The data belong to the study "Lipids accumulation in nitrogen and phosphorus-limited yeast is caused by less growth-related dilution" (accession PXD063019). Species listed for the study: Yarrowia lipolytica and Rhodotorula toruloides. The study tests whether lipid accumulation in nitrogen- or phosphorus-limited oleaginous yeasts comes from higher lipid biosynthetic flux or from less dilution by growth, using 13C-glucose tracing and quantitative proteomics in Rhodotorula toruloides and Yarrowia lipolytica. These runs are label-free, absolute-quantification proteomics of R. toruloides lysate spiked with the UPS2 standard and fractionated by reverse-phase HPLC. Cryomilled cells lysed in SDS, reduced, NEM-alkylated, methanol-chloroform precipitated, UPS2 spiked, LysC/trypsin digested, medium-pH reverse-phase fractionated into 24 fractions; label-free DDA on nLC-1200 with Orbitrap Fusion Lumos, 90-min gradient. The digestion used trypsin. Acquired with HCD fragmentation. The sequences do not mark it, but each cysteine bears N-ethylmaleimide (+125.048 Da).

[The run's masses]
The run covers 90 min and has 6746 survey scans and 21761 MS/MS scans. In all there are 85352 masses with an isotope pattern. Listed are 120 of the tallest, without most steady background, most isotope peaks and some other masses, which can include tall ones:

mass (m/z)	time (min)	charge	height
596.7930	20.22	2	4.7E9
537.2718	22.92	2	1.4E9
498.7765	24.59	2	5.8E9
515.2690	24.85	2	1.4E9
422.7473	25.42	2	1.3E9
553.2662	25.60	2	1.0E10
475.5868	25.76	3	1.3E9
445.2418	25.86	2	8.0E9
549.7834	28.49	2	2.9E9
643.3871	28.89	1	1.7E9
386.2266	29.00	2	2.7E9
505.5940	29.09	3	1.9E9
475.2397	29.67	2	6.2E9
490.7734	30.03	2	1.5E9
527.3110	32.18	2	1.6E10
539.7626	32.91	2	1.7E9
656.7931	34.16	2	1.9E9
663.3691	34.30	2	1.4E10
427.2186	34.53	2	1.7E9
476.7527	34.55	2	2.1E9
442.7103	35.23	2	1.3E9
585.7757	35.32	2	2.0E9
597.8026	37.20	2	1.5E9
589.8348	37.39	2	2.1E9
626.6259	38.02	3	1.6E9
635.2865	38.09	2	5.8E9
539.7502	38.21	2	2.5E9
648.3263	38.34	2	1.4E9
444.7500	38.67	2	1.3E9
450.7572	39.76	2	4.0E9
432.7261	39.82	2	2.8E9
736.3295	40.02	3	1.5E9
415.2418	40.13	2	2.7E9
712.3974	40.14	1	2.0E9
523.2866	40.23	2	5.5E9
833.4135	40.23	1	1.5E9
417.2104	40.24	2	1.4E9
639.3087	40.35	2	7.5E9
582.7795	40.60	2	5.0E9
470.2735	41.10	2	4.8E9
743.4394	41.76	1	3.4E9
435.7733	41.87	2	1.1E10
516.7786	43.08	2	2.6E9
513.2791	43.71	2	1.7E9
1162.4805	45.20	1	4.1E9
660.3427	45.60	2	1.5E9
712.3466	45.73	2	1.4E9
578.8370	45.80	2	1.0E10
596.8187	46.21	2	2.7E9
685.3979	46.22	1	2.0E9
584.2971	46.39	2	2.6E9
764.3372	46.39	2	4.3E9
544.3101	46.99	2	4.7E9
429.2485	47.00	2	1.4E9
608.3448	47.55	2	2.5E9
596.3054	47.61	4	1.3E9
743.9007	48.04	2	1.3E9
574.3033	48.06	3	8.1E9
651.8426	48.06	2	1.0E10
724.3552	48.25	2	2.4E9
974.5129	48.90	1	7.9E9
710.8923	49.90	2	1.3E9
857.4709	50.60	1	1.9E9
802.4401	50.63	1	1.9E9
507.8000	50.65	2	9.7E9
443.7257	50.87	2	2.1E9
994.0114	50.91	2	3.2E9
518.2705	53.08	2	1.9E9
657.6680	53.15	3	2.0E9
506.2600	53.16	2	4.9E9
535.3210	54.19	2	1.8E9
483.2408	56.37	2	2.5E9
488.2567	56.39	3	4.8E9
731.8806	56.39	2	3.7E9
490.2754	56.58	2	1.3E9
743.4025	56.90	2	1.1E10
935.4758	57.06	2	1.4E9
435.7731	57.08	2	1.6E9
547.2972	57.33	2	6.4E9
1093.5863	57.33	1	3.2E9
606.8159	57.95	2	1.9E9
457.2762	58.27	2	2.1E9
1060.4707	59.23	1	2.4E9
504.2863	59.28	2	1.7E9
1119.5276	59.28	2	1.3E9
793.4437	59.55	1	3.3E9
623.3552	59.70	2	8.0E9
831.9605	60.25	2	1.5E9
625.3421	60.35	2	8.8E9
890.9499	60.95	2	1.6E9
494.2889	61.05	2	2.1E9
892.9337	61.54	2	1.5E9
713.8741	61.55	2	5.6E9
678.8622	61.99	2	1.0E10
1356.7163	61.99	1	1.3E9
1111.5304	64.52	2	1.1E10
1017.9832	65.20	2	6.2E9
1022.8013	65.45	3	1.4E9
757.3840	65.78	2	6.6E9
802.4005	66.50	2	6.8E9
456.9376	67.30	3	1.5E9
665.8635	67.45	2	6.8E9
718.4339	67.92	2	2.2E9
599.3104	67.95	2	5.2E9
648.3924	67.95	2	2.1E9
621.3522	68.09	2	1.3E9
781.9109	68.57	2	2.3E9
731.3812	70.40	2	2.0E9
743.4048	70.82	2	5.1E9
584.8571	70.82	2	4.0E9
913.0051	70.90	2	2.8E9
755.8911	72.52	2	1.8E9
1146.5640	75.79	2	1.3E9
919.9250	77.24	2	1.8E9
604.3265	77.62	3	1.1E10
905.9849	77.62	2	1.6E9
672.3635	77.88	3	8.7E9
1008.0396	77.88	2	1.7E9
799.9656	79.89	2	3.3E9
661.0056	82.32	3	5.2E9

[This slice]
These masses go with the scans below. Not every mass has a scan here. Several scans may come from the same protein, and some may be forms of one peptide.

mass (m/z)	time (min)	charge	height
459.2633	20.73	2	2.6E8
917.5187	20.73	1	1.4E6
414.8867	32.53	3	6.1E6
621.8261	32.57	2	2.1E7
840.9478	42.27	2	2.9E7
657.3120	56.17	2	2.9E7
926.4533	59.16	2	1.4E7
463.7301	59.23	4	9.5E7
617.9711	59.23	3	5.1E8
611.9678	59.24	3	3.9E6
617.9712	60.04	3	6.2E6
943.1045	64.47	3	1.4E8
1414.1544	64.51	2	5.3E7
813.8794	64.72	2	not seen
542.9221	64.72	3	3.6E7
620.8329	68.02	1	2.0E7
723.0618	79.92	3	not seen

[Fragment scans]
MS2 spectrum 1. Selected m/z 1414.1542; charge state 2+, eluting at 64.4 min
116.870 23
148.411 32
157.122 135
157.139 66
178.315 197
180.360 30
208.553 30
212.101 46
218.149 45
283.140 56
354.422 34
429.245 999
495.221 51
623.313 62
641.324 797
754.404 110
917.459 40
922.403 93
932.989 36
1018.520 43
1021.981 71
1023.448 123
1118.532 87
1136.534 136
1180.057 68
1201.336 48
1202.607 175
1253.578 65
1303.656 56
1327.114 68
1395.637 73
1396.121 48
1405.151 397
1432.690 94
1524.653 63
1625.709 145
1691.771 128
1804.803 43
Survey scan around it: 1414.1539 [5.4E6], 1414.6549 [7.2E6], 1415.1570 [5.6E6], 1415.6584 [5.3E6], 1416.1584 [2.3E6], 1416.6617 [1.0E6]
Call: SSFFTGSAHTLGSDETPSTYIPDPNAK (0.99)
Matched peaks:
  429.245 y4+
  641.324 y6+
  1405.151 prec-H2O++
  1202.607 y11+
  1625.709 b16+
  1136.534 b11+
  1691.771 y16+
  1023.448 b10+
  754.404 y7+
  1432.690 y13+
  922.403 b9+
  1118.532 b11-H2O+
  1395.637 b14+
  1021.981 y19++
  1180.057 y23++
  1327.114 y25++
  1253.578 y24++
  1524.653 b15+
  623.313 y6-H2O+
  1303.656 y12+
  283.140 int. PNA
  495.221 int. PDPNA
  212.101 int. PN
  218.149 y2+
  1018.520 y9+
  917.459 y8+

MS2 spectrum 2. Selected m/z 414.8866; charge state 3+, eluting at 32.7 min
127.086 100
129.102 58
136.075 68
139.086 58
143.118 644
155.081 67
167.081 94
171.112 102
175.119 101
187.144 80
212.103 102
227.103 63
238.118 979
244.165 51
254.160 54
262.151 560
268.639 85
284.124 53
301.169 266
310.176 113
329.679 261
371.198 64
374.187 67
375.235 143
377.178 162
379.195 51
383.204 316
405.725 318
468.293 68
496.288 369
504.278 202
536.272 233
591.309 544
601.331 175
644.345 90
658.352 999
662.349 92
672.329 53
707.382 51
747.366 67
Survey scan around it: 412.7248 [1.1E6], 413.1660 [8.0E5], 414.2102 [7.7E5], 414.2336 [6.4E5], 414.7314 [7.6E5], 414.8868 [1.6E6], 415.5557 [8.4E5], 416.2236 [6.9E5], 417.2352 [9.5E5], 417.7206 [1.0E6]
Call: RPEIPNPEYK (0.99)
Matched peaks:
  496.288 b4+
  383.204 b3+
  536.272 y4+
  310.176 y2+
  268.639 y4++
  468.293 a4+
  136.075 imm Y
  374.187 y6++
  747.366 y6+
  129.102 y1-H2O+
  254.160 b2+
  707.382 b6+

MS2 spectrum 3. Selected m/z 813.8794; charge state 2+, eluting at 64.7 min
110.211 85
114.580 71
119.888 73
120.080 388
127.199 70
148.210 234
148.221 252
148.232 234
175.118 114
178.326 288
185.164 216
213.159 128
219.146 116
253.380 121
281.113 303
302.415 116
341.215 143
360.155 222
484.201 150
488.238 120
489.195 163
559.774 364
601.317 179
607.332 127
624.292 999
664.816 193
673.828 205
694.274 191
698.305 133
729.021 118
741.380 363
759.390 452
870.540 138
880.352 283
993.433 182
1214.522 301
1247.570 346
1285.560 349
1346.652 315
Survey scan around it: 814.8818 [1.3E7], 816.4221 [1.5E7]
Call: AAHHAISAPFDEVFD (0.90)
Matched peaks:
  624.292 b12++
  759.390 b8+
  120.080 imm F
  559.774 b11++
  741.380 b8-H2O+
  1247.570 b12+
  1346.652 b13+
  281.113 y2+
  360.155 int. PFD
  673.828 b13++
  664.816 b13-H2O++
  601.317 b6+
  489.195 int. PFDE
  488.238 b5+

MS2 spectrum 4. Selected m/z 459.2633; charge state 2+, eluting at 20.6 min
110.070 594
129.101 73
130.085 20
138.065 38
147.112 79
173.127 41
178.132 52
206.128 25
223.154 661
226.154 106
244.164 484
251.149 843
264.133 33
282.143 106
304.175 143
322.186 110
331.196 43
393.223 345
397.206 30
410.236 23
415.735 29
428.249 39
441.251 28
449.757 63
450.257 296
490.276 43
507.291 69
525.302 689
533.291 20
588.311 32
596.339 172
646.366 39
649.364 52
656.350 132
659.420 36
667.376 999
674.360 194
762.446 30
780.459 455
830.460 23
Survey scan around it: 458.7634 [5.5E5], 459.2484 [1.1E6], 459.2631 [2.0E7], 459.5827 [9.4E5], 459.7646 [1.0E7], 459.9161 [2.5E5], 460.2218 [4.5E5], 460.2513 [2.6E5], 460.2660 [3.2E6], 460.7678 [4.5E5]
Call: HLAAPPSPK (0.99)
Matched peaks:
  667.376 y7+
  251.149 b2+
  525.302 y5+
  223.154 a2+
  110.070 imm H
  244.164 y2+
  780.459 y8+
  393.223 b4+
  450.257 prec-H2O++
  674.360 b7+
  596.339 y6+
  304.175 b3-H2O+
  656.350 b7-H2O+
  322.186 b3+
  226.154 y2-H2O+
  282.143 int. PPS
  147.112 y1+
  129.101 y1-H2O+
  507.291 y5-H2O+
  649.364 y7-H2O+
  490.276 b5+
  331.196 y3+
  428.249 y4+
  646.366 a7+
  264.133 int. PPS-H2O
  762.446 y8-H2O+
  410.236 y4-H2O+
  130.085 y1-NH3+

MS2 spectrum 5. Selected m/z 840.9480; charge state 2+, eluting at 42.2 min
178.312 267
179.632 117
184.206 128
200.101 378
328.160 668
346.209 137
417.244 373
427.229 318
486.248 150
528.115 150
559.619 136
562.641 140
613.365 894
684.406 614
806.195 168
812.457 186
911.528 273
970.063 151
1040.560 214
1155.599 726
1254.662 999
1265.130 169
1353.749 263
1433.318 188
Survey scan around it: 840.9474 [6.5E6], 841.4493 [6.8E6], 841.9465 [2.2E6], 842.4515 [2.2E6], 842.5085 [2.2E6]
Call: AQQVVDEQVAPVAAAGK (0.99)
Matched peaks:
  1254.662 y13+
  613.365 y7+
  1155.599 y12+
  328.160 b3+
  684.406 y8+
  200.101 b2+
  417.244 y5+
  427.229 b4+
  911.528 y10+
  1353.749 y14+
  1040.560 y11+
  346.209 y4+

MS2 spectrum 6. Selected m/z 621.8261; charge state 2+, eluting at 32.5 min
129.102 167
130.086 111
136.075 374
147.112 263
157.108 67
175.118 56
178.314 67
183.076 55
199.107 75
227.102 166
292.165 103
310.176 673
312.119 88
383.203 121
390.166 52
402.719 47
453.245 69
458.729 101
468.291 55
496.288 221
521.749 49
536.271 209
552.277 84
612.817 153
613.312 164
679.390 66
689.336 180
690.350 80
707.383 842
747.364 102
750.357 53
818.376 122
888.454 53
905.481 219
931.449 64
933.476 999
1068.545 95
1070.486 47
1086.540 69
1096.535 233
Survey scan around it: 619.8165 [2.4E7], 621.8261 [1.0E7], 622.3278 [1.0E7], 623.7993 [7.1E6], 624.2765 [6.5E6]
Same neutral mass as scan 2, at another charge and at about the same time. Recurring here: scan 2's b3+, b4+, b6+, y2+, y4+ and y6+.
Call: RPEIPNPEYK (0.99)
Matched peaks:
  933.476 b8+
  707.383 b6+
  310.176 y2+
  136.075 imm Y
  147.112 y1+
  1096.535 b9+
  496.288 b4+
  905.481 a8+
  536.271 y4+
  129.102 y1-H2O+
  227.102 int. PE
  613.312 prec-NH3++
  612.817 prec-H2O++
  383.203 b3+
  130.086 y1-NH3+
  292.165 y2-H2O+
  747.364 y6+
  458.729 b8-NH3++
  1068.545 y9-H2O+
  690.350 b6-NH3+
  199.107 int. PE-CO
  1086.540 y9+
  679.390 a6+
  468.291 a4+
  390.166 int. PEY
  402.719 b7++

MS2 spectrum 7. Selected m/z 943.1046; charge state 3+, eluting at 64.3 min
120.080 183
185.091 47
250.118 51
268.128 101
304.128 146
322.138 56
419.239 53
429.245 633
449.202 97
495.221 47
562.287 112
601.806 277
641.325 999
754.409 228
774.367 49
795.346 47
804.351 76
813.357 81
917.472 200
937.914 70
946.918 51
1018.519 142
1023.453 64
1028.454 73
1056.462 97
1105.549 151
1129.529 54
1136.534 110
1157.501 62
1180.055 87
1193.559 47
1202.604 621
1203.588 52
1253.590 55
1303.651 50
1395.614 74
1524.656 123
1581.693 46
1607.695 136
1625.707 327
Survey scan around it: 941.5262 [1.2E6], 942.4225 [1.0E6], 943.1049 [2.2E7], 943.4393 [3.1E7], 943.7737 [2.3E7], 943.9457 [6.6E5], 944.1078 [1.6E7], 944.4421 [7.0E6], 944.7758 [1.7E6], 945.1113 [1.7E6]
The same neutral mass as scan 1, in a different charge state and at about the same time. The peaks in common include that scan's y6+, y7+, y8+, y9+, y11+, y12+, y23++ and y24++.
Call: SSFFTGSAHTLGSDETPSTYIPDPNAK (0.99)
Matched peaks:
  641.325 y6+
  429.245 y4+
  1202.604 y11+
  1625.707 b16+
  601.806 y11++
  754.409 y7+
  917.472 y8+
  120.080 imm F
  1105.549 y10+
  304.128 b3-H2O+
  1018.519 y9+
  1607.695 b16-H2O+
  1524.656 b15+
  562.287 int. PSTYI
  1136.534 b11+
  449.202 int. PSTY
  1180.055 y23++
  813.357 b16++
  804.351 b16-H2O++
  1395.614 b14+
  1028.454 b20-H2O++
  1023.453 b10+
  322.138 b3+
  1253.590 y24++
  1129.529 y22++
  946.918 b19-H2O++
  1303.651 y12+
  774.367 y14++
  495.221 int. PDPNA
  185.091 int. PS
  1193.559 b12+

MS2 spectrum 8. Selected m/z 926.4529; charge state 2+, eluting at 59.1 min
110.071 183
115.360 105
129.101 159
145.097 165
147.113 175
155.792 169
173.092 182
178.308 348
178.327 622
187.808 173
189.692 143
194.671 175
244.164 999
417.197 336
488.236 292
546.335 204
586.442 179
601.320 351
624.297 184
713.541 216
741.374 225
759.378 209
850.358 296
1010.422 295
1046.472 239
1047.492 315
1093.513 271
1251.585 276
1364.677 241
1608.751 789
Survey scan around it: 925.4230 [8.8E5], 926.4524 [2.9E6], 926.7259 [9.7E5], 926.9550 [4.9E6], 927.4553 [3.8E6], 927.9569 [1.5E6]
Against scan 3, the neutral mass is about 225.15 Da heavier. Shared peaks include scan 3's b5+, b6+, b8+ and b12++.
Call: AAHHAISAPFDEVFDPK (0.90)
Matched peaks:
  244.164 y2+
  1608.751 b15+
  601.320 b6+
  417.197 b4+
  488.236 b5+
  1251.585 y11+
  1093.513 y9+
  1364.677 y12+
  741.374 b8-H2O+
  759.378 b8+
  624.297 b12++
  110.071 imm H
  147.113 y1+
  129.101 y1-H2O+

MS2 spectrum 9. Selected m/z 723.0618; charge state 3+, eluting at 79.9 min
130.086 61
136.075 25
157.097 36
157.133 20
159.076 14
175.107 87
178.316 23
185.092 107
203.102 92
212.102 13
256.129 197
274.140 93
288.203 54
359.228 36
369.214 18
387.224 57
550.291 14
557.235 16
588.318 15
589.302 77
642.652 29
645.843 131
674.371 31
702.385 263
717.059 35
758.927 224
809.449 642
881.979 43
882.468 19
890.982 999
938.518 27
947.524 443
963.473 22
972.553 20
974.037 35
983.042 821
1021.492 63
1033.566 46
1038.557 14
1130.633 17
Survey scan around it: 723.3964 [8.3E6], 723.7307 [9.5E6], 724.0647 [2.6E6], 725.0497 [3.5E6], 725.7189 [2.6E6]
Call: TTALYTLLIRPDQTYEIR (0.99)
Matched peaks:
  890.982 y14++
  983.042 y16++
  809.449 y13++
  947.524 y15++
  702.385 y11++
  758.927 y12++
  256.129 b3-H2O+
  645.843 y10++
  185.092 b2-H2O+
  274.140 b3+
  203.102 b2+
  175.107 a2+
  589.302 y9++
  1021.492 y8+
  387.224 b4+
  288.203 y2+
  1033.566 y17++
  881.979 y14-H2O++
  359.228 a4+
  974.037 y16-H2O++
  717.059 prec-H2O+++
  938.518 y15-H2O++
  136.075 imm Y
  882.468 y14-NH3++
  369.214 b4-H2O+
  550.291 b5+

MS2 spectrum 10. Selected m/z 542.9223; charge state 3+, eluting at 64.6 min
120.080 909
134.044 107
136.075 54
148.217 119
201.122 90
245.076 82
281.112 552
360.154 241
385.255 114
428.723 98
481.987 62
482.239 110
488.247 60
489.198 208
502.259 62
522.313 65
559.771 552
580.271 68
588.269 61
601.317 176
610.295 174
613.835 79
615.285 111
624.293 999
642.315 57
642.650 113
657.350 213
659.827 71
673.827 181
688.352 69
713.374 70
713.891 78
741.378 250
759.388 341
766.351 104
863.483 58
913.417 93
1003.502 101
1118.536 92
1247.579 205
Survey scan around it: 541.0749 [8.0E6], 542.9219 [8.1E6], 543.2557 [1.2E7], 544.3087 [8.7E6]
The same neutral mass as scan 3, at another charge and at about the same time. Shared peaks include that scan's b6+, b8+, b11++, b12+, b12++, b13++ and y2+.
Call: AAHHAISAPFDEVFD (0.99)
Matched peaks:
  624.293 b12++
  120.080 imm F
  281.112 y2+
  559.771 b11++
  759.388 b8+
  741.378 b8-H2O+
  360.154 int. PFD
  489.198 int. PFDE
  1247.579 b12+
  673.827 b13++
  601.317 b6+
  615.285 b12-H2O++
  134.044 y1+
  1003.502 b10+
  428.723 b9++
  1118.536 b11+
  201.122 int. IS
  245.076 int. DE
  688.352 b7+
  502.259 b10++
  588.269 int. PFDEV

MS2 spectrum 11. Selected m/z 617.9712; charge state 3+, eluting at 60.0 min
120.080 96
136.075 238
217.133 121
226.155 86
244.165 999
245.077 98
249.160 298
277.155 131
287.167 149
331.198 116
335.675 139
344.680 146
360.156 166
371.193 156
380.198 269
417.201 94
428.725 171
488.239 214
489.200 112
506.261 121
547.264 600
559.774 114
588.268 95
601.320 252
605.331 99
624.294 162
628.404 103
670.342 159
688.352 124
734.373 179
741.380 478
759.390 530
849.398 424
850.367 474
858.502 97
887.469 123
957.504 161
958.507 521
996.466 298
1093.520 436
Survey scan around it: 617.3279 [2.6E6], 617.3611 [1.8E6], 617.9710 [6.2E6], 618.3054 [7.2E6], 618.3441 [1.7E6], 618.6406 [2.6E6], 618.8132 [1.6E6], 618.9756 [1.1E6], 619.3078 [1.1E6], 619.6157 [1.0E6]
Same neutral mass as scan 8, at another charge. Recurring here: that scan's b4+, b5+, b6+, b8+, b12++, y2+ and y9+.
Call: AAHHAISAPFDEVFDPK (0.99)
Matched peaks:
  244.165 y2+
  547.264 y9++
  759.390 b8+
  741.380 b8-H2O+
  1093.520 y9+
  849.398 y7+
  996.466 y8+
  380.198 b8++
  601.320 b6+
  488.239 b5+
  734.373 y6+
  428.725 b9++
  360.156 int. PFD
  624.294 b12++
  670.342 b7-H2O+
  371.193 b8-H2O++
  344.680 b7++
  335.675 b7-H2O++
  688.352 b7+
  506.261 y4+
  559.774 b11++
  489.200 int. PFDE
  605.331 y5+
  245.077 int. DE
  120.080 imm F
  588.268 int. PFDEV
  417.201 b4+
  226.155 y2-H2O+

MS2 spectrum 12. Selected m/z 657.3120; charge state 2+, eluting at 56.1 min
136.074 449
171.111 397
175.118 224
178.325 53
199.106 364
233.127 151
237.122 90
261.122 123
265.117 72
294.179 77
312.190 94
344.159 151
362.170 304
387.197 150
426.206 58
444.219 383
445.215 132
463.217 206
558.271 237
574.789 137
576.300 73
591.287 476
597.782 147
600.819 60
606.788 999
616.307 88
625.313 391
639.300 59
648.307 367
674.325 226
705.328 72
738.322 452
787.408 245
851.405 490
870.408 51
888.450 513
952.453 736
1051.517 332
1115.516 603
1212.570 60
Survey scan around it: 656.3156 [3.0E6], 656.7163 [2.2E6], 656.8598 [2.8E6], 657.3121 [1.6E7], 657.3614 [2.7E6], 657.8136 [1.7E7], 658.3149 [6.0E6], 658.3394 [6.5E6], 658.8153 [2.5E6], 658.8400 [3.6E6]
Call: TPYTLM(ox)FGPDR (0.99)
Matched peaks:
  606.788 y10++
  952.453 y8+
  1115.516 y9+
  888.450 y8-CH4SO+
  851.405 y7+
  591.287 y5+
  738.322 y6+
  136.074 imm Y
  171.111 a2+
  625.313 prec-CH4SO++
  444.219 y4+
  648.307 prec-H2O++
  199.106 b2+
  1051.517 y9-CH4SO+
  362.170 b3+
  787.408 y7-CH4SO+
  674.325 y6-CH4SO+
  175.118 y1+
  463.217 b4+
  233.127 int. PY-CO
  344.159 b3-H2O+
  387.197 y3+
  597.782 y10-H2O++
  574.789 y10-CH4SO++
  261.122 int. PY
  237.122 int. YT-CO
  576.300 b5+
  265.117 int. YT
  705.328 b6-H2O+
  1212.570 y10+
  426.206 y7++
  870.408 b7+

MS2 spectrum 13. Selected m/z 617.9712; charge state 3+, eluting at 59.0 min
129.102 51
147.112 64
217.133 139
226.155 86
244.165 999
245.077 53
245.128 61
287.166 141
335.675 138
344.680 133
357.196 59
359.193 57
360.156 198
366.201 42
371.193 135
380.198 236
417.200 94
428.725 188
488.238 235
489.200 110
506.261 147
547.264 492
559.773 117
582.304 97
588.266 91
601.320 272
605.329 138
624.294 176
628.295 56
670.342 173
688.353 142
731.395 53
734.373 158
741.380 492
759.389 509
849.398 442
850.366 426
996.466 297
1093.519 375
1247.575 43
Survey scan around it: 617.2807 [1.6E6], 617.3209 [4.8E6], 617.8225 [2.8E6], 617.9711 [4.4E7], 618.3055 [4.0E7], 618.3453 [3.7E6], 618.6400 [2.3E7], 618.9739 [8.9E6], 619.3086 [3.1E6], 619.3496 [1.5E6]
Same precursor as scan 11. Recurring here: that scan's y2+, y4+, y5+, y6+, y7+, y8+, y9+ and y9++.
Call: AAHHAISAPFDEVFDPK (0.99)
Matched peaks:
  244.165 y2+
  759.389 b8+
  547.264 y9++
  741.380 b8-H2O+
  849.398 y7+
  1093.519 y9+
  996.466 y8+
  601.320 b6+
  380.198 b8++
  488.238 b5+
  360.156 int. PFD
  428.725 b9++
  624.294 b12++
  670.342 b7-H2O+
  734.373 y6+
  506.261 y4+
  688.353 b7+
  217.133 int. PF-CO
  335.675 b7-H2O++
  605.329 y5+
  371.193 b8-H2O++
  344.680 b7++
  559.773 b11++
  489.200 int. PFDE
  417.200 b4+
  588.266 int. PFDEV
  226.155 y2-H2O+
  147.112 y1+
  245.128 int. PF
  359.193 y3+
  245.077 int. DE
  731.395 a8+
  129.102 y1-H2O+
  1247.575 b12+

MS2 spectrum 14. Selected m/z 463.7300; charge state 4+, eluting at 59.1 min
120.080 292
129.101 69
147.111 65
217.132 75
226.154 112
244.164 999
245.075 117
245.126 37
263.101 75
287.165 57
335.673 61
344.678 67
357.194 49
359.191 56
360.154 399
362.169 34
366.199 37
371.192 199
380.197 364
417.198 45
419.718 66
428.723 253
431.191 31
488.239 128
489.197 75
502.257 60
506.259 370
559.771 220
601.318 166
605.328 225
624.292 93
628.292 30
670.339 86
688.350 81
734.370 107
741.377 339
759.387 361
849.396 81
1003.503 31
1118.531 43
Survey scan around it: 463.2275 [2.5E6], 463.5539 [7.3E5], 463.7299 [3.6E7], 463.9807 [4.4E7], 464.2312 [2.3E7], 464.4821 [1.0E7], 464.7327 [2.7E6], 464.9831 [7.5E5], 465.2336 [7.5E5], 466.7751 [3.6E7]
Same neutral mass as scan 8, at another charge and at about the same time. Recurring here: that scan's b4+, b5+, b6+, b8+, b12++, y1+ and y2+.
Call: AAHHAISAPFDEVFDPK (0.99)
Matched peaks:
  244.164 y2+
  360.154 int. PFD
  506.259 y4+
  380.197 b8++
  759.387 b8+
  741.377 b8-H2O+
  120.080 imm F
  428.723 b9++
  605.328 y5+
  559.771 b11++
  371.192 b8-H2O++
  601.318 b6+
  488.239 b5+
  245.075 int. DE
  226.154 y2-H2O+
  734.370 y6+
  624.292 b12++
  670.339 b7-H2O+
  688.350 b7+
  849.396 y7+
  217.132 int. PF-CO
  263.101 int. FD
  489.197 int. PFDE
  129.101 y1-H2O+
  344.678 b7++
  419.718 b9-H2O++
  147.111 y1+
  335.673 b7-H2O++
  502.257 b10++
  359.191 y3+
  417.198 b4+
  1118.531 b11+
  245.126 int. PF
  362.169 int. VFD
  431.191 int. APFD
  1003.503 b10+

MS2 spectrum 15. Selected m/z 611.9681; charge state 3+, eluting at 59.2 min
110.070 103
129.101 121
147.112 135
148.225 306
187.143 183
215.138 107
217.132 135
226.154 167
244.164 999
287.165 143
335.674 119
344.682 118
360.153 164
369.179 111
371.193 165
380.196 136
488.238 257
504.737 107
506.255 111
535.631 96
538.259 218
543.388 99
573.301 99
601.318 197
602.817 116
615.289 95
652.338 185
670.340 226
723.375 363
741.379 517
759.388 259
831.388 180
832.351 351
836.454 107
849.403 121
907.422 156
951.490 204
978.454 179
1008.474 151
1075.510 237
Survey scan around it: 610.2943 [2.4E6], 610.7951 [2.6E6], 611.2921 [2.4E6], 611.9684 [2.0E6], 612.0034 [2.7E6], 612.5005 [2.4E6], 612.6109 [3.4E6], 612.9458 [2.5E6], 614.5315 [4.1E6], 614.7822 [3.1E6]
Against scan 14, the neutral mass is about 18.01 Da lighter. Recurring here: that scan's b5+, b6+, b7++, b8+, b8++, y1+, y2+ and y4+. Moved by the same mass, divided by the ion's charge: that scan's b12++ to 615.289, y7+ to 831.388.
Call: AAHHAISAPFD(-h2o)EVFDPK (0.50); alternatively AAHHAISAPFDE(-h2o)VFDPK (0.35)
Positional isomers that this scan does not fully resolve.
Matched peaks (top candidate):
  244.164 y2+
  741.379 b8-H2O+
  759.388 b8+
  488.238 b5+
  1075.510 y9+
  670.340 b7-H2O+
  538.259 y9++
  601.318 b6+
  831.388 y7+
  978.454 y8+
  226.154 y2-H2O+
  371.193 b8-H2O++
  360.153 int. FDP
  380.196 b8++
  147.112 y1+
  129.101 y1-H2O+
  335.674 b7-H2O++
  344.682 b7++
  506.255 y4+
  110.070 imm H
  615.289 b12++

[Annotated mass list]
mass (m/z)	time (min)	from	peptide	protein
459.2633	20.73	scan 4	HLAAPPSPK	Calnexin (A0A061ALR8)
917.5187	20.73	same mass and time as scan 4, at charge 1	HLAAPPSPK	Calnexin (A0A061ALR8)
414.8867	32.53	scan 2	RPEIPNPEYK	Calnexin (A0A061ALR8)
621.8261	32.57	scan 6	RPEIPNPEYK	Calnexin (A0A061ALR8)
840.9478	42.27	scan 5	AQQVVDEQVAPVAAAGK	Calnexin (A0A061ALR8)
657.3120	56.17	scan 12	TPYTLM(ox)FGPDR	Calnexin (A0A061ALR8)
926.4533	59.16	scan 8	AAHHAISAPFDEVFDPK	a variant or close relative of Calnexin (A0A061ALR8)
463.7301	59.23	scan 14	AAHHAISAPFDEVFDPK	a variant or close relative of Calnexin (A0A061ALR8)
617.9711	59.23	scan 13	AAHHAISAPFDEVFDPK	a variant or close relative of Calnexin (A0A061ALR8)
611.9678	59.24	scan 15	AAHHAISAPFD(-h2o)EVFDPK (site uncertain)	a variant or close relative of Calnexin (A0A061ALR8)
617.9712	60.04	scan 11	AAHHAISAPFDEVFDPK	a variant or close relative of Calnexin (A0A061ALR8)
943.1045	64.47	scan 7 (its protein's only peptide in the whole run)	SSFFTGSAHTLGSDETPSTYIPDPNAK	UBX domain-containing protein 1 (A0A2S9ZYH1) (rests on one peptide)
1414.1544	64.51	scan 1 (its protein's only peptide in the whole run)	SSFFTGSAHTLGSDETPSTYIPDPNAK	UBX domain-containing protein 1 (A0A2S9ZYH1) (rests on one peptide)
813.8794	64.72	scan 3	AAHHAISAPFDEVFD	Calnexin (A0A061ALR8)
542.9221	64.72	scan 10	AAHHAISAPFDEVFD	Calnexin (A0A061ALR8)
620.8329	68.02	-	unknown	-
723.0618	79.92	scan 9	TTALYTLLIRPDQTYEIR	Calnexin (A0A061ALR8)

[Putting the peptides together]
- Scans 2, 3, 4, 5, 6, 8, 9, 10, 11, 12, 13, 14 and 15: 7 peptides of Calnexin (RHTO0S_03e09692g, A0A061ALR8) or of its close relatives.